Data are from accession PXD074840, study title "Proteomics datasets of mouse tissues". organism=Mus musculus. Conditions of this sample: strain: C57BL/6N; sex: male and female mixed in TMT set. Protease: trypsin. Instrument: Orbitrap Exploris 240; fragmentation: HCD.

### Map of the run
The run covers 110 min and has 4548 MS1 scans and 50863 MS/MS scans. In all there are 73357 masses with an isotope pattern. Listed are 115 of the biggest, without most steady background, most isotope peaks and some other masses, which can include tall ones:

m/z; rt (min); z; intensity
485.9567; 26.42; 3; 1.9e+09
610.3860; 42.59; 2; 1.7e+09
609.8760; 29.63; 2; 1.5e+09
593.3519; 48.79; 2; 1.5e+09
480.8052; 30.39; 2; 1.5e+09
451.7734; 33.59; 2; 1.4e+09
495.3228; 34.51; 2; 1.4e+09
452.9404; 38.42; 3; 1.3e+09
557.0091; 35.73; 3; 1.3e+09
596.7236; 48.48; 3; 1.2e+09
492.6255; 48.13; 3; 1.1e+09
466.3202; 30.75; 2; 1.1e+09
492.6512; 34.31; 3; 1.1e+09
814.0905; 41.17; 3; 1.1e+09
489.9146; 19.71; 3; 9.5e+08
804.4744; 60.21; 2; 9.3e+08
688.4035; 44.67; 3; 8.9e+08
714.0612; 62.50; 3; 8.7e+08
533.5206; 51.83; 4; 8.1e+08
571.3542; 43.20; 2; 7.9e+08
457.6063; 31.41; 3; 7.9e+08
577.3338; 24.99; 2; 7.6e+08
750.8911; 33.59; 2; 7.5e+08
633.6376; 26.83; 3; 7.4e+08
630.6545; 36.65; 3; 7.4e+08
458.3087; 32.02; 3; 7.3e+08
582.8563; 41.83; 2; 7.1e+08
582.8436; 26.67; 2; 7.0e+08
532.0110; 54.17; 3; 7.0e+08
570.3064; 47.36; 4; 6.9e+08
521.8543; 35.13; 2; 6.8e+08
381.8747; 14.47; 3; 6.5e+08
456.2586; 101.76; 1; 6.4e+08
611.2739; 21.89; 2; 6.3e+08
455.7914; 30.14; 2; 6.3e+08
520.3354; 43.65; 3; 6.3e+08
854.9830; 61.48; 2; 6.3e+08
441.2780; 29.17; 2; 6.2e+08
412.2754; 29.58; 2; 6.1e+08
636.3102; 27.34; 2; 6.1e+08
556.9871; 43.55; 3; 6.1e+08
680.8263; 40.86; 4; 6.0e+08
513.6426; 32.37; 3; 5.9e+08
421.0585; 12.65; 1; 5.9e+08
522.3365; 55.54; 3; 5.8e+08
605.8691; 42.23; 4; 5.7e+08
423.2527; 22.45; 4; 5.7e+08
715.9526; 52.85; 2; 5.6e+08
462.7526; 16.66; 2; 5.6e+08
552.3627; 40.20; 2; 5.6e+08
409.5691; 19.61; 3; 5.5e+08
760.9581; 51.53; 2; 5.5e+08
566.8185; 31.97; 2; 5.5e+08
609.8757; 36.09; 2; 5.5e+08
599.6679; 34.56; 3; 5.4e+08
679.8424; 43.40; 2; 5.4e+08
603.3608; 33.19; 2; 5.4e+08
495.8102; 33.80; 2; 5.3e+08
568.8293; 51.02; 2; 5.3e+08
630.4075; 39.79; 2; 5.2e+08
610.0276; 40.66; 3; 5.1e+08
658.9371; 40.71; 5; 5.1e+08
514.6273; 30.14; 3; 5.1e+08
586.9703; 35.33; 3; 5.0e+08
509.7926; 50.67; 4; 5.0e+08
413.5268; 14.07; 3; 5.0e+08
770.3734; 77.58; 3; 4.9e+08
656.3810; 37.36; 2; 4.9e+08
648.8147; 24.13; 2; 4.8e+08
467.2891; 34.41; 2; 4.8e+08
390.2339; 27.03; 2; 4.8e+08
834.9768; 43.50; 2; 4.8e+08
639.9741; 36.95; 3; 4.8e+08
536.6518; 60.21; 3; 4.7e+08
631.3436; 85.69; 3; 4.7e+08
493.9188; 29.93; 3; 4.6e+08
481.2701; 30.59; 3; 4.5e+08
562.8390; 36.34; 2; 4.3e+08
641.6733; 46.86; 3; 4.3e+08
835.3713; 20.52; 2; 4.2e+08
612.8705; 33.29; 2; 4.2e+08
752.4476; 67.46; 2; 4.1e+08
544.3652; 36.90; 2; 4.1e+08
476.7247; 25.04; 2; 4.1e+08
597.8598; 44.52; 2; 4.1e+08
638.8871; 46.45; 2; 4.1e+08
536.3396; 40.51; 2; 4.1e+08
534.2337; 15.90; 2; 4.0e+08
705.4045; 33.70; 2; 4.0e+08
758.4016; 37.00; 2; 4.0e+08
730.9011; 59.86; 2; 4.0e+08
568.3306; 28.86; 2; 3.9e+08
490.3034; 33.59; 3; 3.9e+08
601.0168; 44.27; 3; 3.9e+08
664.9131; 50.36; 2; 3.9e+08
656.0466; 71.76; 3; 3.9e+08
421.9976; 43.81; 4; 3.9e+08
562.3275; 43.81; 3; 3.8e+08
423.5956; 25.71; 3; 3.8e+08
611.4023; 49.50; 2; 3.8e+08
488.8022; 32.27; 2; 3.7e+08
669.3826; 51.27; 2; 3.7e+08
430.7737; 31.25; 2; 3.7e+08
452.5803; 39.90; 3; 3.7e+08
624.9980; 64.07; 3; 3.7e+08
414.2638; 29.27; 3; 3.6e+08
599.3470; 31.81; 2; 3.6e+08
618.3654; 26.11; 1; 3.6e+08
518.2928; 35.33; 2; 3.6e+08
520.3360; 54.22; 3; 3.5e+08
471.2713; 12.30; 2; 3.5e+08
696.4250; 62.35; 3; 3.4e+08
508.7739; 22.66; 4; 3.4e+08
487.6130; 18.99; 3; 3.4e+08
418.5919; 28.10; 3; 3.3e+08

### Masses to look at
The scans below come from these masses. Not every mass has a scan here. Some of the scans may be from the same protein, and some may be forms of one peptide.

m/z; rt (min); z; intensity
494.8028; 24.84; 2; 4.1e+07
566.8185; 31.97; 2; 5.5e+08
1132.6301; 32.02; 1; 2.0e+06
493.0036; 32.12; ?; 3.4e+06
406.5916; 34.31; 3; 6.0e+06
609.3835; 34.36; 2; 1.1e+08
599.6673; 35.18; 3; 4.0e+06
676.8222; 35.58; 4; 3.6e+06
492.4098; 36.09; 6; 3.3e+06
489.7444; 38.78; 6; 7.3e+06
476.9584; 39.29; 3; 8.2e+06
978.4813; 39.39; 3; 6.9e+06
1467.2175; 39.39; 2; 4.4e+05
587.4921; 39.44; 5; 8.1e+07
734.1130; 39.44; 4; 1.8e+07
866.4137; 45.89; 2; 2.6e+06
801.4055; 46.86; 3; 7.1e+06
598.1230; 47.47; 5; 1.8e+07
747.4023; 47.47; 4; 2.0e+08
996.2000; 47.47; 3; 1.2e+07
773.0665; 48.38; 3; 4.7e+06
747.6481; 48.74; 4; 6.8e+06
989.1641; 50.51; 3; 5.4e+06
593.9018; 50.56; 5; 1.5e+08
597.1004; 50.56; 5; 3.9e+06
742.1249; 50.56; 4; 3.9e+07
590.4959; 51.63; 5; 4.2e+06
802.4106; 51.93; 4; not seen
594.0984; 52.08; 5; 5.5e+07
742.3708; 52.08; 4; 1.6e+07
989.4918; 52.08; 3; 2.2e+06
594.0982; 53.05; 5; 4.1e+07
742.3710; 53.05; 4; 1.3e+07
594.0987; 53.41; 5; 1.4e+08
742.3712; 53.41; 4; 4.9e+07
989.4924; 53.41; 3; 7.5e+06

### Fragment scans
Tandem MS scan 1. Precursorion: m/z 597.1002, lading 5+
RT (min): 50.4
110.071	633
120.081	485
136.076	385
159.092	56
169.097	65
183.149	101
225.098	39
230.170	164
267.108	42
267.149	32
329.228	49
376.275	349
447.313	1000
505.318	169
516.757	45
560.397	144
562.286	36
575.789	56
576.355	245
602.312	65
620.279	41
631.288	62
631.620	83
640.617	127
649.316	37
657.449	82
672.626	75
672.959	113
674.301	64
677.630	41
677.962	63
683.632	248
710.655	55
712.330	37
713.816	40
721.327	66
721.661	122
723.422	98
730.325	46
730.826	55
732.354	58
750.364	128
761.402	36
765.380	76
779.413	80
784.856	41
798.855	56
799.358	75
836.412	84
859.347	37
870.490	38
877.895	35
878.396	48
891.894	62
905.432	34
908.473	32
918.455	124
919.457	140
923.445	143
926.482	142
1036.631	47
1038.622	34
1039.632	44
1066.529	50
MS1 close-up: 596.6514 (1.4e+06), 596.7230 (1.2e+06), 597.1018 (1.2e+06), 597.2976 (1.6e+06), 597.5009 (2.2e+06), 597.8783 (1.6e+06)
Top hit: (+229.16)-EWGYASHNGP(+15.99)DHWHELYPIAK(+229.16) (prob. 55%) or (+229.16)-EWGYASH(+15.99)NGPDHWHELYPIAK(+229.16) (prob. 15%)
Source protein: Carbonic anhydrase 3 (Ca3, P16015), if the peptide is right
Labelled peaks for the leading candidate: 110.071 [immonium H]; 136.076 [immonium Y]; 159.092 [immonium W]; 225.098 [int(SH)]; 230.170 [cleaved tag]; 267.108 [int(HE)]; 329.228 [y4++]; 376.275 [y1]; 447.313 [y2]; 560.397 [y3]; 602.312 [b3]; 640.617 [b14+++]; 657.449 [y4]; 683.632 [b15+++]; 721.327 [b16+++]; 721.661 [b16+++ 13C]; 730.325 [b11++]; 730.826 [b11++ 13C]; 765.380 [b4]; 798.855 [b12++]; 799.358 [b12++ 13C]; 836.412 [b5]; 891.894 [b13++]; 905.432 [b6-H2O]; 923.445 [b6]

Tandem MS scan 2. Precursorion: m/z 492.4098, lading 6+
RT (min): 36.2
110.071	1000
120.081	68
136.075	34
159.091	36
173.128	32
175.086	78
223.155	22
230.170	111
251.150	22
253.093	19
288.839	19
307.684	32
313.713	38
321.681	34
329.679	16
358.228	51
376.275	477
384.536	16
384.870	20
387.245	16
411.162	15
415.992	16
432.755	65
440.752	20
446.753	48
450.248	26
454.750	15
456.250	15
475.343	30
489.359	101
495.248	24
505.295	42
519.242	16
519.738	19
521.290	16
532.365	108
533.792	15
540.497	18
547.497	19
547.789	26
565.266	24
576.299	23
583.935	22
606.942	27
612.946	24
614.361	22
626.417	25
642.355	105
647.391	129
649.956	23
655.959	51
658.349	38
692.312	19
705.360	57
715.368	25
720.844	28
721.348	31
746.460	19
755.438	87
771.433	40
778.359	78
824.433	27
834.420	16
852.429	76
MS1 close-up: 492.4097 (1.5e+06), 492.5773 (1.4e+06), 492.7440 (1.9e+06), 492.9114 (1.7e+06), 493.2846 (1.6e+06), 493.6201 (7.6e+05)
Top hit: (+229.16)-QFHLHW(+15.99)GSSDDHGSEHTVDGVK(+229.16) (prob. 30%) or (+229.16)-QFHLH(+15.99)WGSSDDHGSEHTVDGVK(+229.16) (prob. 30%) or (+229.16)-QFH(+15.99)LHWGSSDDHGSEHTVDGVK(+229.16) (prob. 15%)
Source protein: Carbonic anhydrase 3 (Ca3, P16015), if the peptide is right
Labelled peaks for the leading candidate: 110.071 [immonium H]; 120.081 [immonium F]; 159.091 [immonium W]; 223.155 [int(HL-CO)]; 230.170 [cleaved tag]; 251.150 [int(HL)]; 253.093 [int(DH)]; 321.681 [b3++]; 358.228 [b1]; 376.275 [y1]; 384.536 [b7+++]; 384.870 [b7+++ 13C]; 411.162 [int(HGSE)]; 446.753 [b5++]; 475.343 [y2]; 505.295 [b2]; 519.242 [b11+++]; 532.365 [y3]; 547.789 [b6++]; 576.299 [b7++]; 583.935 [b13+++]; 612.946 [b14+++]; 614.361 [a3]; 642.355 [b3]; 647.391 [y4]; 655.959 [b15+++]; 720.844 [b10++]; 721.348 [b10++ 13C]; 746.460 [y5]; 755.438 [b4]; 778.359 [b11++]

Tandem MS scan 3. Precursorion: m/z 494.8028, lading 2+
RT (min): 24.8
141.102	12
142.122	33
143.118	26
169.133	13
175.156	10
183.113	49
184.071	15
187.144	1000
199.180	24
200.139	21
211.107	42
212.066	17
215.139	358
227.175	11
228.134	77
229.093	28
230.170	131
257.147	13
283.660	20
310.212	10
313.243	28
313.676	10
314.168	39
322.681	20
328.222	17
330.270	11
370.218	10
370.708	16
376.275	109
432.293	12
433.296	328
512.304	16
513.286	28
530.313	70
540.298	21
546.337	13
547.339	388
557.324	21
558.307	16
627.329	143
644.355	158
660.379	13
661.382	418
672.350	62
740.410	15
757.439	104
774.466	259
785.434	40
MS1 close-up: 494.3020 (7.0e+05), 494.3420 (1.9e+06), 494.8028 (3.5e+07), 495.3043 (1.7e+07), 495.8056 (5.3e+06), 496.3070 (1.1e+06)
Top hit: TILNNGK(+229.16) (prob. 98%)
Source protein: Carbonic anhydrase 3 (Ca3, P16015)
Labelled peaks: 187.144 [a2]; 199.180 [int(IL-CO)]; 200.139 [int(LN-CO)]; 215.139 [b2]; 227.175 [int(IL)]; 228.134 [int(LN)]; 229.093 [int(NN)]; 230.170 [cleaved tag]; 310.212 [b3-H2O]; 322.681 [y4-NH3++]; 328.222 [b3]; 376.275 [y1]; 433.296 [y2]; 530.313 [y3-NH3]; 547.339 [y3]; 644.355 [y4-NH3]; 661.382 [y4]; 757.439 [y5-NH3]; 774.466 [y5]

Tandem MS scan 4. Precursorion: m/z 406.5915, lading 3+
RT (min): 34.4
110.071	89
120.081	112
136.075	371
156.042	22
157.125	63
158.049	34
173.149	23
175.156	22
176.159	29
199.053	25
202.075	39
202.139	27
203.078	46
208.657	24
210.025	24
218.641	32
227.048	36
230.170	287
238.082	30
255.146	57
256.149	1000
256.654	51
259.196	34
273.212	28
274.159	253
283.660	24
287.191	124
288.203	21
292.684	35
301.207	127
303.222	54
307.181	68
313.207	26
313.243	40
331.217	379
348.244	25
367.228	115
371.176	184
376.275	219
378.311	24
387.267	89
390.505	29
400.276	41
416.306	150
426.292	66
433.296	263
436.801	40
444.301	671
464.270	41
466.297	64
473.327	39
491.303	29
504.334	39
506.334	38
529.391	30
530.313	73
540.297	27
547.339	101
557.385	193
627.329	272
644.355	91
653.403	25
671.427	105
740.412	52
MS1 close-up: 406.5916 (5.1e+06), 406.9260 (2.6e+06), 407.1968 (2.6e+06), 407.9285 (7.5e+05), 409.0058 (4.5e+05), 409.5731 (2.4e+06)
Against scan 3, the neutral mass is about 229.16 Da heavier. Recurring here: that scan's y1, y2 and y3. Shifted by that mass: that scan's b2 to 444.301, b3 to 557.385.
Top hit: (+229.16)-TILNNGK(+229.16) (prob. 99%)
Source protein: Carbonic anhydrase 3 (Ca3, P16015)
Labelled peaks: 230.170 [cleaved tag]; 303.222 [a1]; 331.217 [b1]; 376.275 [y1]; 416.306 [a2]; 426.292 [b2-H2O]; 433.296 [y2]; 444.301 [b2]; 529.391 [a3]; 530.313 [y3-NH3]; 547.339 [y3]; 557.385 [b3]; 644.355 [y4-NH3]; 671.427 [b4]

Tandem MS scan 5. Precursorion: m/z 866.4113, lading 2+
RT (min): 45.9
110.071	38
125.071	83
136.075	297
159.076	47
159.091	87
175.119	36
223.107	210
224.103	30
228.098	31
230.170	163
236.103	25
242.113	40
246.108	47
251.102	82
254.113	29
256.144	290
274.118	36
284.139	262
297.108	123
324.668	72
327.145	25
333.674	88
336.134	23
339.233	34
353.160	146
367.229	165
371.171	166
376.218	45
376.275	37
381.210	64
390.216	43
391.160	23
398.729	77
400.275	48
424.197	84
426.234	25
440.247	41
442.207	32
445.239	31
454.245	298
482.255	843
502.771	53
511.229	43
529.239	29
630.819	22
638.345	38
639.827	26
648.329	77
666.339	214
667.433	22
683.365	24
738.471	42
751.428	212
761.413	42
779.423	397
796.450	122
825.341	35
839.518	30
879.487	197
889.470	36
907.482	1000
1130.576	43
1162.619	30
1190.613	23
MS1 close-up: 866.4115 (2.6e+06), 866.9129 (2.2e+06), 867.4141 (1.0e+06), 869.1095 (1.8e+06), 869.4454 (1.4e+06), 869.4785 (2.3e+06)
Top hit: (+229.16)-HDPSLQPWSASYD (prob. 99%)
Source protein: Carbonic anhydrase 3 (Ca3, P16015)
Labelled peaks: 110.071 [immonium H]; 136.075 [immonium Y]; 159.076 [int(SA)]; 159.091 [immonium W]; 223.107 [int(SY-CO)]; 228.098 [int(SAS-H2O)]; 230.170 [cleaved tag]; 246.108 [int(SAS)]; 251.102 [int(SY)]; 256.144 [int(PW-CO)]; 274.118 [int(WS)]; 284.139 [int(PW)]; 297.108 [y2]; 339.233 [a1]; 353.160 [int(PWS-H2O)]; 367.229 [b1]; 371.171 [int(PWS)]; 426.234 [int(PSLQ)]; 442.207 [int(PWSA)]; 445.239 [b6-H2O++]; 454.245 [b6++]; 482.255 [b2]; 502.771 [b7++]; 529.239 [int(PWSAS)]; 630.819 [b9-NH3++]; 638.345 [a4]; 648.329 [b4-H2O]; 666.339 [b4]; 751.428 [a5]; 761.413 [b5-H2O]; 779.423 [b5]; 825.341 [y7]; 879.487 [a6]; 889.470 [b6-H2O]; 907.482 [b6]; 1162.619 [a8]; 1190.613 [b8]

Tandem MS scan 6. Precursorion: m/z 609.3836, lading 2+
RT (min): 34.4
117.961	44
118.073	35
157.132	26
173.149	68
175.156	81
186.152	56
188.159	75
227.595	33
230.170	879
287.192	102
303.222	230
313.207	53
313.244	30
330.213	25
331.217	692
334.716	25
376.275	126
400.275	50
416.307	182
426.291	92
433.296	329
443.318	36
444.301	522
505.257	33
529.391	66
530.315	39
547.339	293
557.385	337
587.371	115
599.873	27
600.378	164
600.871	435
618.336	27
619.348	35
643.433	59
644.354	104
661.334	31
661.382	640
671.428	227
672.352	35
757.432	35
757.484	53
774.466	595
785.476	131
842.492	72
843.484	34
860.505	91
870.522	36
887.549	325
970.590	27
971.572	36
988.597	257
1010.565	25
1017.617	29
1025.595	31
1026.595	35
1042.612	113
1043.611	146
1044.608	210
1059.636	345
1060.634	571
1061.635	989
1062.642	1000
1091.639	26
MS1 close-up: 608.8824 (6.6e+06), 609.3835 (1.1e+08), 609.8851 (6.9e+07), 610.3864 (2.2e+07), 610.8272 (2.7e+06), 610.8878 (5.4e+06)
Same neutral mass as scan 4, in a different charge state and at about the same time. The peaks in common include that scan's b1, b2, b3, b4, y1, y2 and y3.
Top hit: (+229.16)-TILNNGK(+229.16) (prob. 99%)
Source protein: Carbonic anhydrase 3 (Ca3, P16015)
Labelled peaks: 230.170 [cleaved tag]; 303.222 [a1]; 331.217 [b1]; 376.275 [y1]; 416.307 [a2]; 426.291 [b2-H2O]; 433.296 [y2]; 444.301 [b2]; 529.391 [a3]; 530.315 [y3-NH3]; 547.339 [y3]; 557.385 [b3]; 600.378 [prec-H2O++]; 600.871 [prec-NH3++]; 643.433 [a4]; 644.354 [y4-NH3]; 661.382 [y4]; 671.428 [b4]; 757.432 [y5-NH3]; 774.466 [y5]; 785.476 [b5]; 842.492 [b6]; 870.522 [y6-NH3]; 887.549 [y6]

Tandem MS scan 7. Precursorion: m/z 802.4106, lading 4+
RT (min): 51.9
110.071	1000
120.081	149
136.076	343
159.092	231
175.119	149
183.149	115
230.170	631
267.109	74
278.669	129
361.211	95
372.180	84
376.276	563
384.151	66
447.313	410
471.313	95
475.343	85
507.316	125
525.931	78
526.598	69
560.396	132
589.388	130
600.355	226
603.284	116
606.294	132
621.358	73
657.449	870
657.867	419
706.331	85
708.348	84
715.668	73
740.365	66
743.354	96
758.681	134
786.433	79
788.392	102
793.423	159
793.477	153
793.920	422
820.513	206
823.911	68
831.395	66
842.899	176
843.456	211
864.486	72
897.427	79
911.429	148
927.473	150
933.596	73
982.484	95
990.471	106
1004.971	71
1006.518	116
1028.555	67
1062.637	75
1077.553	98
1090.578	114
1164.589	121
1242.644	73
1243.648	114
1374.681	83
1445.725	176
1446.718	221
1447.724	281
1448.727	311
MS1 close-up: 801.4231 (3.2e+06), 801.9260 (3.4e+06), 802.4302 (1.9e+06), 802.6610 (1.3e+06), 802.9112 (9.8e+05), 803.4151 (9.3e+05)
Top hit: (+42.01)-AK(+229.16)EWGYASHNGPDHWHELYPIAK(+229.16) (prob. 99%)
Source protein: Carbonic anhydrase 3 (Ca3, P16015)
Labelled peaks: 110.071 [immonium H]; 136.076 [immonium Y]; 159.092 [immonium W]; 230.170 [cleaved tag]; 267.109 [int(HE)]; 376.276 [y1]; 384.151 [int(NGPD)]; 447.313 [y2]; 471.313 [b2]; 560.396 [y3]; 600.355 [b3]; 657.449 [y4]; 708.348 [b10++]; 715.668 [b16+++]; 758.681 [b17+++]; 786.433 [b4]; 820.513 [y5]; 842.899 [b13++]; 843.456 [b5]; 911.429 [b14++]; 933.596 [y6]; 1006.518 [b6]; 1062.637 [y7]; 1077.553 [b7]; 1164.589 [b8]

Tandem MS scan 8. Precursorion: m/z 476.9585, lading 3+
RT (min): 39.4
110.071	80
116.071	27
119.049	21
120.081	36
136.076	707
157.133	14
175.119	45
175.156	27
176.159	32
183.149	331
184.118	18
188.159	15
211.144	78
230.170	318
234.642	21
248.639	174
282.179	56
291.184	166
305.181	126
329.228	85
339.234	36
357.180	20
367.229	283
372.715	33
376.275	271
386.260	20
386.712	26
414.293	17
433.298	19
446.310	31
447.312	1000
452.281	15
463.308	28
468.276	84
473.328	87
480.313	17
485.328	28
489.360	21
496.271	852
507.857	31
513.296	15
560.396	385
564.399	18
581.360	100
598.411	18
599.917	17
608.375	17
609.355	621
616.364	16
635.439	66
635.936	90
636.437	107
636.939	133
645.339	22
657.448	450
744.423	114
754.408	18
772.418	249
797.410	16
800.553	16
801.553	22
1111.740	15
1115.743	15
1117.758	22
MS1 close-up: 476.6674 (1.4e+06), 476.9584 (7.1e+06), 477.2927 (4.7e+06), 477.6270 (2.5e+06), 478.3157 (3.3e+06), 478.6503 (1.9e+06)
Against scan 7, the neutral mass is about 1777.76 Da lighter. Shared peaks include scan 7's y1, y2, y3 and y4.
Top hit: (+229.16)-HELYPIAK(+229.16) (prob. 99%)
Source protein: Carbonic anhydrase 3 (Ca3, P16015)
Labelled peaks: 110.071 [immonium H]; 136.076 [immonium Y]; 183.149 [int(PI-CO)]; 184.118 [b1++]; 211.144 [int(PI)]; 230.170 [cleaved tag]; 248.639 [b2++]; 282.179 [int(PIA)]; 305.181 [b3++]; 329.228 [y4++]; 339.234 [a1]; 367.229 [b1]; 376.275 [y1]; 386.712 [b4++]; 447.312 [y2]; 468.276 [a2]; 496.271 [b2]; 560.396 [y3]; 581.360 [a3]; 609.355 [b3]; 657.448 [y4]; 744.423 [a4]; 754.408 [b4-H2O]; 772.418 [b4]

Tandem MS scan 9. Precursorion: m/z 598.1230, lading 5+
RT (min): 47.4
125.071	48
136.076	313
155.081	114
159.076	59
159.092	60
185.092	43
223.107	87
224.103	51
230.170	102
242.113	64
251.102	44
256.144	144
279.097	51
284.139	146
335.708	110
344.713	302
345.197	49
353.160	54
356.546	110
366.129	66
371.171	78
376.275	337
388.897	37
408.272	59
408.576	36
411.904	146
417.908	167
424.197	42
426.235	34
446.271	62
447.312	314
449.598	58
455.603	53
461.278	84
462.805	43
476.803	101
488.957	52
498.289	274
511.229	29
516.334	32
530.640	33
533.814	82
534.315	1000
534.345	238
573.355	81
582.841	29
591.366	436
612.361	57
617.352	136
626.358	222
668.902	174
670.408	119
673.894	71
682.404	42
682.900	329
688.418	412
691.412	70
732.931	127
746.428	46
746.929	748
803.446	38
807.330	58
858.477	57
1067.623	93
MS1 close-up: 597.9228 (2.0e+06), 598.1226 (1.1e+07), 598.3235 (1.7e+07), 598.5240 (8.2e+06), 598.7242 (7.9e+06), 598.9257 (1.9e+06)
Top hit: (+229.16)-DIK(+229.16)HDPSLQPWSASYDPGSAK(+229.16) (prob. 99%)
Source protein: Carbonic anhydrase 3 (Ca3, P16015)
Labelled peaks: 136.076 [immonium Y]; 155.081 [int(PG)]; 159.076 [int(SA)]; 159.092 [immonium W]; 185.092 [int(PS)]; 223.107 [int(SY-CO)]; 224.103 [int(PGS-H2O)]; 230.170 [cleaved tag]; 242.113 [int(PGS)]; 251.102 [int(SY)]; 256.144 [int(PW-CO)]; 279.097 [int(YD)]; 284.139 [int(PW)]; 335.708 [y5-H2O++]; 344.713 [y5++]; 345.197 [b1]; 353.160 [int(PWS-H2O)]; 356.546 [b5+++]; 366.129 [int(SYD)]; 371.171 [int(PWS)]; 376.275 [y1]; 388.897 [b6+++]; 408.272 [b3++]; 417.908 [b7+++]; 426.235 [int(PSLQ)]; 447.312 [y2]; 455.603 [b8+++]; 476.803 [b4++]; 498.289 [b9+++]; 516.334 [y3-H2O]; 530.640 [b10+++]; 534.315 [b5++]; 534.345 [y3]; 573.355 [y4-H2O]; 582.841 [b6++]; 591.366 [y4]; 617.352 [b7-H2O++]; 626.358 [b7++]; 670.408 [y5-H2O]; 673.894 [b8-H2O++]; 682.900 [b8++]; 688.418 [y5]; 746.929 [b9++]; 803.446 [y6]; 1067.623 [b5]

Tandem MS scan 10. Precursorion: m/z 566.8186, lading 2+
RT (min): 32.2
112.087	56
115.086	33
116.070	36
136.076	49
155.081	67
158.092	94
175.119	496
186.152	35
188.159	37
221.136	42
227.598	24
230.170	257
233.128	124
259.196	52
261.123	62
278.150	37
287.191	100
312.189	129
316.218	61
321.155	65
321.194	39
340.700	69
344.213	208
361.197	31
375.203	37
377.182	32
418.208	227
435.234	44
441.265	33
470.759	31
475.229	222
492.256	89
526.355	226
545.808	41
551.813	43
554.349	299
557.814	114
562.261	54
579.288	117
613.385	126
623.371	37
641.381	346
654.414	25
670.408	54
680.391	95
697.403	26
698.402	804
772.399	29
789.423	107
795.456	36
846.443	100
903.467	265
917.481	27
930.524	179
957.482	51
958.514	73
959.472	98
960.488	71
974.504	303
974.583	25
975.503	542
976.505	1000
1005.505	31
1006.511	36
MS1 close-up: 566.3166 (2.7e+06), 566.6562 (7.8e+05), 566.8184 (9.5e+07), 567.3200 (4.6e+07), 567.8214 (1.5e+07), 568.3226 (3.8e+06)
Top hit: (+229.16)-GGPLSGPYR (prob. 99%)
Source protein: Carbonic anhydrase 3 (Ca3, P16015)
Labelled peaks: 112.087 [immonium R-NH3]; 136.076 [immonium Y]; 155.081 [int(GP)]; 158.092 [y1-NH3]; 175.119 [y1]; 230.170 [cleaved tag]; 233.128 [int(PY-CO)]; 259.196 [a1]; 261.123 [int(PY)]; 287.191 [b1]; 316.218 [a2]; 321.155 [y2-NH3]; 344.213 [b2]; 418.208 [y3-NH3]; 435.234 [y3]; 441.265 [b3]; 475.229 [y4-NH3]; 492.256 [y4]; 526.355 [a4]; 554.349 [b4]; 557.814 [prec-H2O++]; 562.261 [y5-NH3]; 579.288 [y5]; 613.385 [a5]; 623.371 [b5-H2O]; 641.381 [b5]; 670.408 [a6]; 680.391 [b6-H2O]; 698.402 [b6]; 772.399 [y7-NH3]; 789.423 [y7]; 795.456 [b7]; 846.443 [y8]; 930.524 [a8]; 958.514 [b8]

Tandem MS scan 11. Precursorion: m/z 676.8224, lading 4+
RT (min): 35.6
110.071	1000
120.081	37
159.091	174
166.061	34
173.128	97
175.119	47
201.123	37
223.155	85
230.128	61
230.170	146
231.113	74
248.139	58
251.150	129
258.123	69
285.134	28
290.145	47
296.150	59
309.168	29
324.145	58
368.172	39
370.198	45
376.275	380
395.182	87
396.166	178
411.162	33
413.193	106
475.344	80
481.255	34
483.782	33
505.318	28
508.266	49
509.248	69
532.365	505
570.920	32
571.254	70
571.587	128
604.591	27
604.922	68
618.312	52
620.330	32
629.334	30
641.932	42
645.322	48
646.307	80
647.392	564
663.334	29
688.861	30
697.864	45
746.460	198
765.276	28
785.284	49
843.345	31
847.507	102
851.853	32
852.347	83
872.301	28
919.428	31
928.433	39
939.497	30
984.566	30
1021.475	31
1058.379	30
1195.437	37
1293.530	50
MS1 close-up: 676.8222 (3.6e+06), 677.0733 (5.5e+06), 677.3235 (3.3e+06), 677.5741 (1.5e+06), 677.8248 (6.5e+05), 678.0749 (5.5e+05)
Top hit: QFHLHWGSSDDHGSEHTVDGVK(+229.16) (prob. 99%)
Source protein: Carbonic anhydrase 3 (Ca3, P16015)
Labelled peaks: 110.071 [immonium H]; 120.081 [immonium F]; 159.091 [immonium W]; 173.128 [int(TV-CO)]; 201.123 [int(TV)]; 223.155 [int(HL-CO)]; 230.170 [cleaved tag]; 248.139 [a2]; 251.150 [int(HL)]; 258.123 [b2-H2O]; 285.134 [int(FH)]; 296.150 [int(HW-CO)]; 324.145 [int(HW)]; 376.275 [y1]; 395.182 [b3-H2O]; 396.166 [b3-NH3]; 411.162 [int(HGSE)]; 413.193 [b3]; 475.344 [y2]; 483.782 [y7-H2O++]; 508.266 [b4-H2O]; 509.248 [b4-NH3]; 532.365 [y3]; 620.330 [y10-H2O++]; 629.334 [y10++]; 645.322 [b5-H2O]; 646.307 [b5-NH3]; 647.392 [y4]; 663.334 [b5]; 688.861 [y11-H2O++]; 697.864 [y11++]; 746.460 [y5]; 847.507 [y6]; 851.853 [b15-H2O++]; 852.347 [b15-NH3++]; 919.428 [y16-H2O++]; 928.433 [y16++]; 984.566 [y7]; 1021.475 [y17++]; 1293.530 [b11-NH3]

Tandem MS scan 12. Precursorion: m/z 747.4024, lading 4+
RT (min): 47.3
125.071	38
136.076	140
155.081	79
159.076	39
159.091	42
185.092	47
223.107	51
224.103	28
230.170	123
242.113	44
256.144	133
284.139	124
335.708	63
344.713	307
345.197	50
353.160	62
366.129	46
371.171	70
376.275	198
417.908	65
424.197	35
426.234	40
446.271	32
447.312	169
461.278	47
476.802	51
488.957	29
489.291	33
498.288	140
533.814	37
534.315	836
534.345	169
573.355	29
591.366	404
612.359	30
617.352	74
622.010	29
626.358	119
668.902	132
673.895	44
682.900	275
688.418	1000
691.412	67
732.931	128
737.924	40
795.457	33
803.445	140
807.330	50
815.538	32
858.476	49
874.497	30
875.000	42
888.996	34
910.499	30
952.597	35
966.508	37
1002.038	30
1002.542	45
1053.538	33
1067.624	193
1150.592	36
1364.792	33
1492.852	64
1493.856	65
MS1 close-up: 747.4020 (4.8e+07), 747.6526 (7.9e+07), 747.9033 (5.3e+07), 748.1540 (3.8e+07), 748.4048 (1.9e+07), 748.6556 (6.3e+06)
Same neutral mass as scan 9, in a different charge state and at about the same time. Recurring here: scan 9's b9+++, y1, y2, y3, y4, y5, y5++ and y6.
Top hit: (+229.16)-DIK(+229.16)HDPSLQPWSASYDPGSAK(+229.16) (prob. 99%)
Source protein: Carbonic anhydrase 3 (Ca3, P16015)
Labelled peaks: 136.076 [immonium Y]; 155.081 [int(PG)]; 159.076 [int(SA)]; 159.091 [immonium W]; 185.092 [int(PS)]; 224.103 [int(PGS-H2O)]; 230.170 [cleaved tag]; 242.113 [int(PGS)]; 256.144 [int(PW-CO)]; 284.139 [int(PW)]; 335.708 [y5-H2O++]; 344.713 [y5++]; 345.197 [b1]; 353.160 [int(PWS-H2O)]; 366.129 [int(SYD)]; 371.171 [int(PWS)]; 376.275 [y1]; 417.908 [b7+++]; 426.234 [int(PSLQ)]; 447.312 [y2]; 476.802 [b4++]; 498.288 [b9+++]; 534.315 [b5++]; 534.345 [y3]; 573.355 [y4-H2O]; 591.366 [y4]; 617.352 [b7-H2O++]; 626.358 [b7++]; 673.895 [b8-H2O++]; 682.900 [b8++]; 688.418 [y5]; 737.924 [b9-H2O++]; 795.457 [b10++]; 803.445 [y6]; 815.538 [b3]; 952.597 [b4]; 966.508 [y7]; 1002.038 [b14-H2O++]; 1002.542 [b14-NH3++]; 1053.538 [y8]; 1067.624 [b5]; 1364.792 [b8]; 1492.852 [b9]; 1493.856 [b9 13C]

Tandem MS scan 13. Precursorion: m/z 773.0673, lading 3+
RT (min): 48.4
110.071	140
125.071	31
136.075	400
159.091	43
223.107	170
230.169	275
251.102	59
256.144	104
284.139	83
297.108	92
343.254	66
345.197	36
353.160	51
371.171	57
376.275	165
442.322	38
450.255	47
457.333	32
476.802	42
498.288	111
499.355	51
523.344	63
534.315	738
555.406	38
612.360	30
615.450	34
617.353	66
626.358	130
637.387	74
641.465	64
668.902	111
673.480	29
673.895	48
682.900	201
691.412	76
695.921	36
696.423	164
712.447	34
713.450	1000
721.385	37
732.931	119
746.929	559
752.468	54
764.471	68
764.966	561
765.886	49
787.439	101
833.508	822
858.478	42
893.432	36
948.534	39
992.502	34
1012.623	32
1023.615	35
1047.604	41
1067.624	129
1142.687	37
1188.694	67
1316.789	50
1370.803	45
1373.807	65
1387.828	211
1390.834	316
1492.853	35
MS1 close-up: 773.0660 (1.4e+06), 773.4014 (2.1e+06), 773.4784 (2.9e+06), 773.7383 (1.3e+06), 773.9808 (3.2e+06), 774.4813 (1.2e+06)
Against scan 5, this peptide measures about 585.37 Da heavier. The peaks in common include that scan's y2. Moved by the same mass, divided by the ion's charge: that scan's b2 to 1067.624 (b5 here), b6 to 1492.853 (b9 here), b6++ to 746.929 (b9++ here).
Top hit: (+229.16)-DIK(+229.16)HDPSLQPWSASYD (prob. 85%)
Source protein: Carbonic anhydrase 3 (Ca3, P16015)
Labelled peaks: 110.071 [immonium H]; 136.075 [immonium Y]; 159.091 [immonium W]; 230.169 [cleaved tag]; 297.108 [y2]; 345.197 [b1]; 353.160 [int(PWS-H2O)]; 371.171 [int(PWS)]; 476.802 [b4++]; 534.315 [b5++]; 617.353 [b7-H2O++]; 626.358 [b7++]; 673.895 [b8-H2O++]; 682.900 [b8++]; 746.929 [b9++]; 1067.624 [b5]; 1492.853 [b9]

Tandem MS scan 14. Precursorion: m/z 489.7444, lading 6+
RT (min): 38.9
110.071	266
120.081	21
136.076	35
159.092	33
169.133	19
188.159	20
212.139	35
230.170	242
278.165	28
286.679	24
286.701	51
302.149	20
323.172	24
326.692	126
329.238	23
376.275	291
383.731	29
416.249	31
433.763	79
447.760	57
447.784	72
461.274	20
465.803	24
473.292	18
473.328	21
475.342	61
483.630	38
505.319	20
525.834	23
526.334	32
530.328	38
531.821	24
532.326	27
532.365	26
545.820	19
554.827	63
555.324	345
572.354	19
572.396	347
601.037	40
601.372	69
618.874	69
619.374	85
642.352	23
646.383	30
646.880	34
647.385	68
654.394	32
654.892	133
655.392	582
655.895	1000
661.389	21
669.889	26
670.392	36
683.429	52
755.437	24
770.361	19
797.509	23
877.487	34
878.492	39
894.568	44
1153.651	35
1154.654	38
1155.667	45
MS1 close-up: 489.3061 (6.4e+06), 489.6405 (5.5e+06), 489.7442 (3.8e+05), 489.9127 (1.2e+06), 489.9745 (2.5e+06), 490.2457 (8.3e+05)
Relative to scan 11, the neutral mass is about 229.16 Da heavier. Recurring here: that scan's y1, y2, y3 and y4. Moved by the same mass: that scan's b3 to 642.352.
Top hit: (+229.16)-QFHLHWGSSDDHGSEHTVDGVK(+229.16) (prob. 90%)
Source protein: Carbonic anhydrase 3 (Ca3, P16015)
Labelled peaks: 110.071 [immonium H]; 120.081 [immonium F]; 159.092 [immonium W]; 230.170 [cleaved tag]; 376.275 [y1]; 475.342 [y2]; 532.365 [y3]; 642.352 [b3]; 647.385 [y4]; 755.437 [b4]; 770.361 [b11++]

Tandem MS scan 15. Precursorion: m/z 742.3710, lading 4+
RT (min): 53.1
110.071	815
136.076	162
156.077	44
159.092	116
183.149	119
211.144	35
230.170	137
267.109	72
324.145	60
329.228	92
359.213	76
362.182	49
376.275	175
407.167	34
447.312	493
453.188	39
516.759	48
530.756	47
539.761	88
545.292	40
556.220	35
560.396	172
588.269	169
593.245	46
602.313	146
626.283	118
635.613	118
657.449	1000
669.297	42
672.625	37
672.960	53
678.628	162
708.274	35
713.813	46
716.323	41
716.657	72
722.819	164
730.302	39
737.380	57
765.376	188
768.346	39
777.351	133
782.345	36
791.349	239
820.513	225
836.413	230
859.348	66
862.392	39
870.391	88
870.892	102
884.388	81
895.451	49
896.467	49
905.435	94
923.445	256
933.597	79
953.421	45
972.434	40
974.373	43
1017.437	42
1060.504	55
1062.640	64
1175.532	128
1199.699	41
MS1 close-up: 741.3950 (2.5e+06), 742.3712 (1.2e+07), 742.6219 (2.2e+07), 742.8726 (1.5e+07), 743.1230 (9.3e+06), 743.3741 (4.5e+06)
Against scan 8, the neutral mass is about 1537.60 Da heavier. Recurring here: that scan's y1, y2, y3, y4 and y4++. Shifted by that mass, divided by the ion's charge: that scan's b2++ to 1017.437 (b15++ here).
Top hit: (+229.16)-EWGYASHN(+0.98)GPDHWHELYPIAK(+229.16) (prob. 99%)
Source protein: Carbonic anhydrase 3 (Ca3, P16015)
Labelled peaks: 110.071 [immonium H]; 136.076 [immonium Y]; 159.092 [immonium W]; 183.149 [int(PI-CO)]; 211.144 [int(PI)]; 230.170 [cleaved tag]; 267.109 [int(HE)]; 324.145 [int(HW)]; 329.228 [y4++]; 359.213 [b1]; 376.275 [y1]; 407.167 [int(HN(+0.98)GP)]; 447.312 [y2]; 453.188 [int(WHE)]; 530.756 [b7++]; 545.292 [b2]; 560.396 [y3]; 588.269 [b8++]; 602.313 [b3]; 635.613 [b14+++]; 657.449 [y4]; 678.628 [b15+++]; 713.813 [b11-H2O++]; 716.323 [b16+++]; 716.657 [b16+++ 13C]; 722.819 [b11++]; 737.380 [a4]; 765.376 [b4]; 782.345 [b12-H2O++]; 791.349 [b12++]; 820.513 [y5]; 836.413 [b5]; 884.388 [b13++]; 895.451 [a6]; 896.467 [y13++]; 905.435 [b6-H2O]; 923.445 [b6]; 933.597 [y6]; 1017.437 [b15++]; 1060.504 [b7]; 1062.640 [y7]; 1175.532 [b8]; 1199.699 [y8]

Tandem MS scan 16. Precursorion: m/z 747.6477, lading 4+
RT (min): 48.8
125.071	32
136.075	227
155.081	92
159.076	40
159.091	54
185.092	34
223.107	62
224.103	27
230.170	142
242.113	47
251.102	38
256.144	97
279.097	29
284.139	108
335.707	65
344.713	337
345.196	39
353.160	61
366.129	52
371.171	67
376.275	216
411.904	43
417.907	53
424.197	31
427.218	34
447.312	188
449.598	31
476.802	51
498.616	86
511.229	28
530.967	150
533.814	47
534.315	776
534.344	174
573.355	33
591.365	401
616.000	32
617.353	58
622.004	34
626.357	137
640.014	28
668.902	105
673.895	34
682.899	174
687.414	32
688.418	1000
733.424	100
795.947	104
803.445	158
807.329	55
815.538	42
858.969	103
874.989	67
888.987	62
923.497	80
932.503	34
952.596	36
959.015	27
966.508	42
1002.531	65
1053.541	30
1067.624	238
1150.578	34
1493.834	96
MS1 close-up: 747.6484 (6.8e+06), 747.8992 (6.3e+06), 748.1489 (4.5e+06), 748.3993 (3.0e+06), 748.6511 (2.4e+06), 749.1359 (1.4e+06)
Compared with scan 12, the neutral mass is about 0.98 Da heavier. Shared peaks include that scan's y2, y3, y4, y5, y5++, y6, y7 and y8. Moved by the same mass, divided by the ion's charge: that scan's b9 to 1493.834, b9+++ to 498.616, b10++ to 795.947.
Top hit: (+229.16)-DIK(+229.16)HDPSLQ(+0.98)PWSASYDPGSAK(+229.16) (prob. 99%)
Source protein: Carbonic anhydrase 3 (Ca3, P16015)
Labelled peaks: 136.075 [immonium Y]; 155.081 [int(PG)]; 159.076 [int(SA)]; 159.091 [immonium W]; 185.092 [int(PS)]; 223.107 [int(SY-CO)]; 224.103 [int(PGS-H2O)]; 230.170 [cleaved tag]; 242.113 [int(PGS)]; 251.102 [int(SY)]; 256.144 [int(PW-CO)]; 279.097 [int(YD)]; 284.139 [int(PW)]; 335.707 [y5-H2O++]; 344.713 [y5++]; 345.196 [b1]; 353.160 [int(PWS-H2O)]; 366.129 [int(SYD)]; 371.171 [int(PWS)]; 376.275 [y1]; 417.907 [b7+++]; 427.218 [int(PSLQ(+0.98))]; 447.312 [y2]; 476.802 [b4++]; 498.616 [b9+++]; 530.967 [b10+++]; 534.315 [b5++]; 534.344 [y3]; 573.355 [y4-H2O]; 591.365 [y4]; 617.353 [b7-H2O++]; 622.004 [b12+++]; 626.357 [b7++]; 673.895 [b8-H2O++]; 682.899 [b8++]; 688.418 [y5]; 795.947 [b10++]; 803.445 [y6]; 815.538 [b3]; 888.987 [b11++]; 923.497 [b12-H2O++]; 932.503 [b12++]; 952.596 [b4]; 959.015 [b13-H2O++]; 966.508 [y7]; 1002.531 [b14-H2O++]; 1053.541 [y8]; 1067.624 [b5]; 1150.578 [b16++]; 1493.834 [b9]

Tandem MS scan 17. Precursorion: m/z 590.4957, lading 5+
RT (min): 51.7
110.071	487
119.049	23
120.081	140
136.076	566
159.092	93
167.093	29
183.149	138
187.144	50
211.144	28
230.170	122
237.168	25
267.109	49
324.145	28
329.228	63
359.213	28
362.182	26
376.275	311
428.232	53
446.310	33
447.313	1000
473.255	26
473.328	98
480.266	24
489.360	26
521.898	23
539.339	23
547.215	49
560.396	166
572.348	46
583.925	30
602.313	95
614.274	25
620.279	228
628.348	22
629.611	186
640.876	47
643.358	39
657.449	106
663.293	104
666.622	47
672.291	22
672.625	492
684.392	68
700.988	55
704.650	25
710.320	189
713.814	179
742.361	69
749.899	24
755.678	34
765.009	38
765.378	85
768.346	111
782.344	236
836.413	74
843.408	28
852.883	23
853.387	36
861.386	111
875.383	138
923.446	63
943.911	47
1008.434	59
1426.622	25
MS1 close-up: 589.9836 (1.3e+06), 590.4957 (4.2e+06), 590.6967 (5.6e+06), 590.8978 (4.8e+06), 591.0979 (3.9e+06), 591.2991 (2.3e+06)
Compared with scan 15, the neutral mass is about 18.01 Da lighter. Shared peaks include that scan's b4, b5, b6, y1, y2, y3, y4 and y4++. Shifted by that mass, divided by the ion's charge: that scan's b11++ to 713.814, b12++ to 782.344, b13++ to 875.383, b14+++ to 629.611, b15++ to 1008.434.
Top hit: (+229.16)-EWGYASHN(-17.03)GPDHWHELYPIAK(+229.16) (prob. 70%)
Source protein: Carbonic anhydrase 3 (Ca3, P16015), if the peptide is right
Labelled peaks: 110.071 [immonium H]; 136.076 [immonium Y]; 159.092 [immonium W]; 183.149 [int(PI-CO)]; 211.144 [int(PI)]; 230.170 [cleaved tag]; 267.109 [int(HE)]; 324.145 [int(HW)]; 329.228 [y4++]; 359.213 [b1]; 376.275 [y1]; 447.313 [y2]; 521.898 [b12+++]; 560.396 [y3]; 583.925 [b13+++]; 602.313 [b3]; 629.611 [b14+++]; 657.449 [y4]; 672.625 [b15+++]; 684.392 [y9-H2O++]; 710.320 [b16+++]; 713.814 [b11++]; 765.378 [b4]; 782.344 [b12++]; 836.413 [b5]; 875.383 [b13++]; 923.446 [b6]; 943.911 [b14++]; 1008.434 [b15++]; 1426.622 [b11]

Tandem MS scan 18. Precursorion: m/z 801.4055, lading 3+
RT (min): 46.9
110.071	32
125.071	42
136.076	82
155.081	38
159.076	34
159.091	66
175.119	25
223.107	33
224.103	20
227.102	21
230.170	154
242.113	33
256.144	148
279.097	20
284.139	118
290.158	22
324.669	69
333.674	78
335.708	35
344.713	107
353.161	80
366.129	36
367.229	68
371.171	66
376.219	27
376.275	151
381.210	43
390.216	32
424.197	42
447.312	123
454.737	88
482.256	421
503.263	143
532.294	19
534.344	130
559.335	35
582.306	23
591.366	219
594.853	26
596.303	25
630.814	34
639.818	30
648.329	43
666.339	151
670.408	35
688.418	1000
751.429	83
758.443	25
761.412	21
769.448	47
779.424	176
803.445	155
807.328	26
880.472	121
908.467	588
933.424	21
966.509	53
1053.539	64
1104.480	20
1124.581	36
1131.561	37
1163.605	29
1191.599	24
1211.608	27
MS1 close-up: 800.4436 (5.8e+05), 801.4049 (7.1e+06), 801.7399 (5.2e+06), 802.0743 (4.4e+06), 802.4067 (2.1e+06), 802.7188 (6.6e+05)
Relative to scan 16, the neutral mass is about 585.37 Da lighter. Recurring here: scan 16's y2, y3, y4, y5, y5++, y6, y7 and y8. Moved by the same mass, divided by the ion's charge: scan 16's b4 to 367.229 (b1 here), b5 to 482.256 (b2 here), b7++ to 333.674 (b4++ here), b8++ to 390.216 (b5++ here), b9 to 908.467 (b6 here).
Top hit: (+229.16)-HDPSLQ(+0.98)PWSASYDPGSAK(+229.16) (prob. 99%)
Source protein: Carbonic anhydrase 3 (Ca3, P16015)
Labelled peaks: 110.071 [immonium H]; 136.076 [immonium Y]; 155.081 [int(PG)]; 159.076 [int(SA)]; 159.091 [immonium W]; 224.103 [int(PGS-H2O)]; 227.102 [int(Q(+0.98)P)]; 230.170 [cleaved tag]; 242.113 [int(PGS)]; 256.144 [int(PW-CO)]; 279.097 [int(YD)]; 284.139 [int(PW)]; 290.158 [b3++]; 324.669 [b4-H2O++]; 333.674 [b4++]; 335.708 [y5-H2O++]; 344.713 [y5++]; 353.161 [int(PWS-H2O)]; 366.129 [int(SYD)]; 367.229 [b1]; 371.171 [int(PWS)]; 376.275 [y1]; 381.210 [b5-H2O++]; 390.216 [b5++]; 447.312 [y2]; 454.737 [b6++]; 482.256 [b2]; 503.263 [b7++]; 534.344 [y3]; 591.366 [y4]; 596.303 [b8++]; 630.814 [b9-H2O++]; 639.818 [b9++]; 648.329 [b4-H2O]; 666.339 [b4]; 670.408 [y5-H2O]; 688.418 [y5]; 751.429 [a5]; 761.412 [b5-H2O]; 779.424 [b5]; 803.445 [y6]; 880.472 [a6]; 908.467 [b6]; 966.509 [y7]; 1053.539 [y8]; 1124.581 [y9]; 1163.605 [a8]; 1191.599 [b8]; 1211.608 [y10]

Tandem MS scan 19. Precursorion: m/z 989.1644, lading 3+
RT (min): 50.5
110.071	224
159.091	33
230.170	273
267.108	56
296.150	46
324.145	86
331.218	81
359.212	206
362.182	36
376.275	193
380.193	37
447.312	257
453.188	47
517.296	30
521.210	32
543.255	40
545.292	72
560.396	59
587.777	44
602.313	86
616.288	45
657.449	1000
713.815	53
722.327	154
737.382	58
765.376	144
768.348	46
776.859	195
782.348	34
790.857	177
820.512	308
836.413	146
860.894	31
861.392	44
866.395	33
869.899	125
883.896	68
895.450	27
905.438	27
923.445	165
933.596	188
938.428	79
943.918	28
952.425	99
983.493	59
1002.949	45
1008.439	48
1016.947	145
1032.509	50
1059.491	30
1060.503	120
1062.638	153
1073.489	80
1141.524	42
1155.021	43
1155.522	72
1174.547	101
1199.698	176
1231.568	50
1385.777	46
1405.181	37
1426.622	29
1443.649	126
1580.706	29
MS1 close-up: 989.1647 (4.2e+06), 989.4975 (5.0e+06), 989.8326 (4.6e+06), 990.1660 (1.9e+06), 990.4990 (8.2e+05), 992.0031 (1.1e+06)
Relative to scan 15, this peptide measures about 0.98 Da lighter. Shared peaks include that scan's y1, y2, y3, y4, y5, y6, y7 and y8. Moved by the same mass, divided by the ion's charge: that scan's b8 to 1174.547, b8++ to 587.777, b11++ to 722.327, b12++ to 790.857, b13++ to 883.896.
Top hit: (+229.16)-EWGYASHNGPDHWHELYPIAK(+229.16) (prob. 99%)
Source protein: Carbonic anhydrase 3 (Ca3, P16015)
Labelled peaks: 110.071 [immonium H]; 159.091 [immonium W]; 230.170 [cleaved tag]; 267.108 [int(HE)]; 296.150 [int(HW-CO)]; 324.145 [int(HW)]; 331.218 [a1]; 359.212 [b1]; 362.182 [int(HEL-H2O)]; 376.275 [y1]; 380.193 [int(HEL)]; 447.312 [y2]; 453.188 [int(WHE)]; 517.296 [a2]; 543.255 [int(HELY)]; 545.292 [b2]; 560.396 [y3]; 587.777 [b8++]; 602.313 [b3]; 616.288 [b9++]; 657.449 [y4]; 713.815 [b11-NH3++]; 722.327 [b11++]; 737.382 [a4]; 765.376 [b4]; 782.348 [b12-NH3++]; 790.857 [b12++]; 820.512 [y5]; 836.413 [b5]; 883.896 [b13++]; 895.450 [a6]; 905.438 [b6-H2O]; 923.445 [b6]; 933.596 [y6]; 943.918 [b14-NH3++]; 952.425 [b14++]; 983.493 [prec-NH3+++]; 1008.439 [b15-NH3++]; 1016.947 [b15++]; 1032.509 [a7]; 1060.503 [b7]; 1062.638 [y7]; 1073.489 [b16++]; 1155.021 [b17++]; 1155.522 [b17++ 13C]; 1174.547 [b8]; 1199.698 [y8]; 1231.568 [b9]; 1385.777 [y9]; 1426.622 [b11-NH3]; 1443.649 [b11]; 1580.706 [b12]

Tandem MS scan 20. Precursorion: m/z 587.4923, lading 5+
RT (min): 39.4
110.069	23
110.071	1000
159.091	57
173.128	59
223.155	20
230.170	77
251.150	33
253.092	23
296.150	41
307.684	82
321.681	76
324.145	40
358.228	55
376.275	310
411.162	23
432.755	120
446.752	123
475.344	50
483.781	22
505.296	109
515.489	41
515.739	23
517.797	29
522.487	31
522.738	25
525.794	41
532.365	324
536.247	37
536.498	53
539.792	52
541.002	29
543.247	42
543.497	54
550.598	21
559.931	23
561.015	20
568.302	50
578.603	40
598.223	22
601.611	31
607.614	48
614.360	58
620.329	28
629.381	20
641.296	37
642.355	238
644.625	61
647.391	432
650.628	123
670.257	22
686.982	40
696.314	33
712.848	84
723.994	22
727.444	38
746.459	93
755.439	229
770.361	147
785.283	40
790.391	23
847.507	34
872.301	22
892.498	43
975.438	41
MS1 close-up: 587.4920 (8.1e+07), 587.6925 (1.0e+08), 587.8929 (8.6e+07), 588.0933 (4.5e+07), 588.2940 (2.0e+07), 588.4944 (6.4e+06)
The same neutral mass as scan 14, in a different charge state. Recurring here: scan 14's b3, b4, b11++, y1, y2, y3 and y4.
Top hit: (+229.16)-QFHLHWGSSDDHGSEHTVDGVK(+229.16) (prob. 99%)
Source protein: Carbonic anhydrase 3 (Ca3, P16015)
Labelled peaks: 110.071 [immonium H]; 159.091 [immonium W]; 223.155 [int(HL-CO)]; 230.170 [cleaved tag]; 251.150 [int(HL)]; 253.092 [int(DH)]; 296.150 [int(HW-CO)]; 321.681 [b3++]; 324.145 [int(HW)]; 358.228 [b1]; 376.275 [y1]; 411.162 [int(HGSE)]; 446.752 [b5++]; 475.344 [y2]; 483.781 [y7-H2O++]; 505.296 [b2]; 532.365 [y3]; 539.792 [b6++]; 568.302 [b7++]; 578.603 [b13+++]; 607.614 [b14+++]; 614.360 [a3]; 620.329 [y10-H2O++]; 629.381 [y4-H2O]; 642.355 [b3]; 647.391 [y4]; 650.628 [b15+++]; 696.314 [b16+++]; 712.848 [b10++]; 727.444 [a4]; 746.459 [y5]; 755.439 [b4]; 770.361 [b11++]; 847.507 [y6]; 892.498 [b5]; 975.438 [b15++]

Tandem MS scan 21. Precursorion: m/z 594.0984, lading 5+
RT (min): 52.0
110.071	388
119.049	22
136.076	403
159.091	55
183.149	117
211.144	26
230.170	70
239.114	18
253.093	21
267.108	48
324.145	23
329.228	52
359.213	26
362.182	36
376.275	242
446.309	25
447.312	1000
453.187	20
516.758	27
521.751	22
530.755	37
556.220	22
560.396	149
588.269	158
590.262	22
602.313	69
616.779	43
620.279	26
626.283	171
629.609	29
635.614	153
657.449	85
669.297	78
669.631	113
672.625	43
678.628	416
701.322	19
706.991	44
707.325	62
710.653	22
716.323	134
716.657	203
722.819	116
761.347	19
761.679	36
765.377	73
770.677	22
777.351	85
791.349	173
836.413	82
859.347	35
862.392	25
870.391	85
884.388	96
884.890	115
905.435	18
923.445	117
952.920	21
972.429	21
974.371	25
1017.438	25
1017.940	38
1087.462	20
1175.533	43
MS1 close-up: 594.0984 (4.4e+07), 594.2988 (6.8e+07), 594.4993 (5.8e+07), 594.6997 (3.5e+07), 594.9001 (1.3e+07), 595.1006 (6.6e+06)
Same neutral mass as scan 15, in a different charge state. Shared peaks include that scan's b15++, b15+++, b16+++, y1, y2, y3, y4 and y4++.
Top hit: (+229.16)-EWGYASHN(+0.98)GPDHWHELYPIAK(+229.16) (prob. 99%)
Source protein: Carbonic anhydrase 3 (Ca3, P16015)
Labelled peaks: 110.071 [immonium H]; 136.076 [immonium Y]; 159.091 [immonium W]; 183.149 [int(PI-CO)]; 211.144 [int(PI)]; 230.170 [cleaved tag]; 239.114 [int(HE-CO)]; 253.093 [int(HN(+0.98))]; 267.108 [int(HE)]; 324.145 [int(HW)]; 329.228 [y4++]; 359.213 [b1]; 376.275 [y1]; 447.312 [y2]; 453.187 [int(WHE)]; 521.751 [b7-H2O++]; 530.755 [b7++]; 560.396 [y3]; 588.269 [b8++]; 602.313 [b3]; 616.779 [b9++]; 635.614 [b14+++]; 657.449 [y4]; 678.628 [b15+++]; 716.323 [b16+++]; 716.657 [b16+++ 13C]; 722.819 [b11++]; 765.377 [b4]; 770.677 [b17+++]; 791.349 [b12++]; 836.413 [b5]; 884.388 [b13++]; 884.890 [b13++ 13C]; 905.435 [b6-H2O]; 923.445 [b6]; 952.920 [b14++]; 1017.438 [b15++]; 1017.940 [b15++ 13C]; 1175.533 [b8]

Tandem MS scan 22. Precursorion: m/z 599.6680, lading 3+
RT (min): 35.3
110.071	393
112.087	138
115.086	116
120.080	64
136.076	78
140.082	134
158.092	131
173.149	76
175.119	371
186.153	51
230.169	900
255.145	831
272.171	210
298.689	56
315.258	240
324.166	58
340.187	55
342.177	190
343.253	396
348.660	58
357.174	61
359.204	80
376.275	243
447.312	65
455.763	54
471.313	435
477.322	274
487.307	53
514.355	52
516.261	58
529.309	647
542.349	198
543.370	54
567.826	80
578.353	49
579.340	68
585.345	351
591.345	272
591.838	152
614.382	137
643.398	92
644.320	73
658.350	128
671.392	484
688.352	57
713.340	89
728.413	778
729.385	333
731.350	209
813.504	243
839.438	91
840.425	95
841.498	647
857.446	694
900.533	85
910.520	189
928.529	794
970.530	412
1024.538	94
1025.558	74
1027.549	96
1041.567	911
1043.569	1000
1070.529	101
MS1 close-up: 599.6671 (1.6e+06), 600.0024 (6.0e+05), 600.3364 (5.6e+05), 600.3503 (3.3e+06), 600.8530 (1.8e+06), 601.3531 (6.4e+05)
Top hit: (+229.16)-GDNQSPIELHTK(+229.16) (prob. 90%)
Source protein: Carbonic anhydrase 3 (Ca3, P16015)
Labelled peaks: 110.071 [immonium H]; 230.169 [cleaved tag]; 298.689 [y3-H2O++]; 376.275 [y1]; 477.322 [y2]; 516.261 [b3]; 614.382 [y3]; 644.320 [b4]; 713.340 [b5-H2O]; 731.350 [b5]; 1070.529 [b8]
Further peaks fit a co-eluting peptide: (+229.16)-LQAEGLSPR, charge 2, m/z 600.35; its peaks: 175.119 [y1]; 272.171 [y2]; 359.204 [y3]; 471.313 [b2]; 529.309 [y5]; 542.349 [b3]; 658.350 [y6]; 671.392 [b4]; 728.413 [b5]; 729.385 [y7]; 841.498 [b6]; 857.446 [y8]; 928.529 [b7]

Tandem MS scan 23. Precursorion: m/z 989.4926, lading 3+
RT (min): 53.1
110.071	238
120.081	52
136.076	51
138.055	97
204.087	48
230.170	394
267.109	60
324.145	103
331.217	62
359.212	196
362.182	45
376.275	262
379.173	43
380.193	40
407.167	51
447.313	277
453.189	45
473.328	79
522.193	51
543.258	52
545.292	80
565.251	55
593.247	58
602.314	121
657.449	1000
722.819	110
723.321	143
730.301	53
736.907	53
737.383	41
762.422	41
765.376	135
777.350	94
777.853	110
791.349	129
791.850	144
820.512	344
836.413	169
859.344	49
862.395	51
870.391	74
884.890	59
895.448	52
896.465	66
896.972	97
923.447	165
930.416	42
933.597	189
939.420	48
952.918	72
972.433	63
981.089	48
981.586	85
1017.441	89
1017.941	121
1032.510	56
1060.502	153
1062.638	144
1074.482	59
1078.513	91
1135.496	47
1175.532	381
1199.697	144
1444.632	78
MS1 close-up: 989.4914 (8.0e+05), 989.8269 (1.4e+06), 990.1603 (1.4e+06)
The same neutral mass as scan 21, in a different charge state. Recurring here: that scan's b8, b11++, b12++, b14++, b15++, y1, y2 and y4.
Top hit: (+229.16)-EWGYASHN(+0.98)GPDHWHELYPIAK(+229.16) (prob. 98%)
Source protein: Carbonic anhydrase 3 (Ca3, P16015)
Labelled peaks: 110.071 [immonium H]; 136.076 [immonium Y]; 230.170 [cleaved tag]; 267.109 [int(HE)]; 324.145 [int(HW)]; 331.217 [a1]; 359.212 [b1]; 362.182 [int(HEL-H2O)]; 376.275 [y1]; 380.193 [int(HEL)]; 407.167 [int(HN(+0.98)GP)]; 447.313 [y2]; 453.189 [int(WHE)]; 543.258 [int(HELY)]; 545.292 [b2]; 602.314 [b3]; 657.449 [y4]; 722.819 [b11++]; 723.321 [b11++ 13C]; 737.383 [a4]; 765.376 [b4]; 791.349 [b12++]; 791.850 [b12++ 13C]; 820.512 [y5]; 836.413 [b5]; 895.448 [a6]; 896.465 [y13++]; 896.972 [y13++ 13C]; 923.447 [b6]; 933.597 [y6]; 952.918 [b14++]; 1017.441 [b15++]; 1017.941 [b15++ 13C]; 1032.510 [a7]; 1060.502 [b7]; 1062.638 [y7]; 1175.532 [b8]; 1199.697 [y8]; 1444.632 [b11]

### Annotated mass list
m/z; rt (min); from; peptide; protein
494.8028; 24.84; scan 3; TILNNGK(+229.16); Ca3
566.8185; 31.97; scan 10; (+229.16)-GGPLSGPYR; Ca3
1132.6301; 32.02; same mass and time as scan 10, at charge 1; (+229.16)-GGPLSGPYR; Ca3
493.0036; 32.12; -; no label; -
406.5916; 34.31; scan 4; (+229.16)-TILNNGK(+229.16); Ca3
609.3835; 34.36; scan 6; (+229.16)-TILNNGK(+229.16); Ca3
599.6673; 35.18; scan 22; (+229.16)-GDNQSPIELHTK(+229.16); Ca3
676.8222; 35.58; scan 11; QFHLHWGSSDDHGSEHTVDGVK(+229.16); Ca3
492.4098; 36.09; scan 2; (+229.16)-QFHLHW(+15.99)GSSDDHGSEHTVDGVK(+229.16) (only a guess); Ca3, if the peptide is right
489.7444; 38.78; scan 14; (+229.16)-QFHLHWGSSDDHGSEHTVDGVK(+229.16); Ca3
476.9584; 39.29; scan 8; (+229.16)-HELYPIAK(+229.16); Ca3
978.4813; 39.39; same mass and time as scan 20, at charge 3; (+229.16)-QFHLHWGSSDDHGSEHTVDGVK(+229.16); Ca3
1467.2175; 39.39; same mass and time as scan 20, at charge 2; (+229.16)-QFHLHWGSSDDHGSEHTVDGVK(+229.16); Ca3
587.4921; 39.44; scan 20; (+229.16)-QFHLHWGSSDDHGSEHTVDGVK(+229.16); Ca3
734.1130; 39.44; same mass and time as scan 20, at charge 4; (+229.16)-QFHLHWGSSDDHGSEHTVDGVK(+229.16); Ca3
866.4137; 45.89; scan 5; (+229.16)-HDPSLQPWSASYD; Ca3
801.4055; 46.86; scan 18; (+229.16)-HDPSLQ(+0.98)PWSASYDPGSAK(+229.16); Ca3
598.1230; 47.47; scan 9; (+229.16)-DIK(+229.16)HDPSLQPWSASYDPGSAK(+229.16); Ca3
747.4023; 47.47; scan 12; (+229.16)-DIK(+229.16)HDPSLQPWSASYDPGSAK(+229.16); Ca3
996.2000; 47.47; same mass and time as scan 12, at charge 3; (+229.16)-DIK(+229.16)HDPSLQPWSASYDPGSAK(+229.16); Ca3
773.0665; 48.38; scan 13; (+229.16)-DIK(+229.16)HDPSLQPWSASYD; Ca3
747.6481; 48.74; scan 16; (+229.16)-DIK(+229.16)HDPSLQ(+0.98)PWSASYDPGSAK(+229.16); Ca3
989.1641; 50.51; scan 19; (+229.16)-EWGYASHNGPDHWHELYPIAK(+229.16); Ca3
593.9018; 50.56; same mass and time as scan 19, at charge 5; (+229.16)-EWGYASHNGPDHWHELYPIAK(+229.16); Ca3
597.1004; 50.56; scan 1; (+229.16)-EWGYASHNGP(+15.99)DHWHELYPIAK(+229.16) (uncertain); Ca3, if the peptide is right
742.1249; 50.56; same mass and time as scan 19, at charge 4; (+229.16)-EWGYASHNGPDHWHELYPIAK(+229.16); Ca3
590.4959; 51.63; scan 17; (+229.16)-EWGYASHN(-17.03)GPDHWHELYPIAK(+229.16) (uncertain); Ca3, if the peptide is right
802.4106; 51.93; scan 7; (+42.01)-AK(+229.16)EWGYASHNGPDHWHELYPIAK(+229.16); Ca3
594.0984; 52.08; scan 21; (+229.16)-EWGYASHN(+0.98)GPDHWHELYPIAK(+229.16); Ca3
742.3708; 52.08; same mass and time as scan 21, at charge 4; (+229.16)-EWGYASHN(+0.98)GPDHWHELYPIAK(+229.16); Ca3
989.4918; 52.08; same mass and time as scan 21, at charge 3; (+229.16)-EWGYASHN(+0.98)GPDHWHELYPIAK(+229.16); Ca3
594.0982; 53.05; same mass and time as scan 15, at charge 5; (+229.16)-EWGYASHN(+0.98)GPDHWHELYPIAK(+229.16); Ca3
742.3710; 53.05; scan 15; (+229.16)-EWGYASHN(+0.98)GPDHWHELYPIAK(+229.16); Ca3
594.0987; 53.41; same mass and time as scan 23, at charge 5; (+229.16)-EWGYASHN(+0.98)GPDHWHELYPIAK(+229.16); Ca3
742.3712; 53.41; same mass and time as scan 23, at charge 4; (+229.16)-EWGYASHN(+0.98)GPDHWHELYPIAK(+229.16); Ca3
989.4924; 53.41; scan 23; (+229.16)-EWGYASHN(+0.98)GPDHWHELYPIAK(+229.16); Ca3

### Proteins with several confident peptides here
- Scans 3, 4, 5, 6, 7, 8, 9, 10, 11, 12, 13, 14, 15, 16, 18, 19, 20, 21, 22 and 23: 11 peptides of Carbonic anhydrase 3 (Ca3, P16015). These scans cover residues 2-64, 81-89 and 92-113 of its 260 residues. Scans 1, 2 and 17 may belong here too.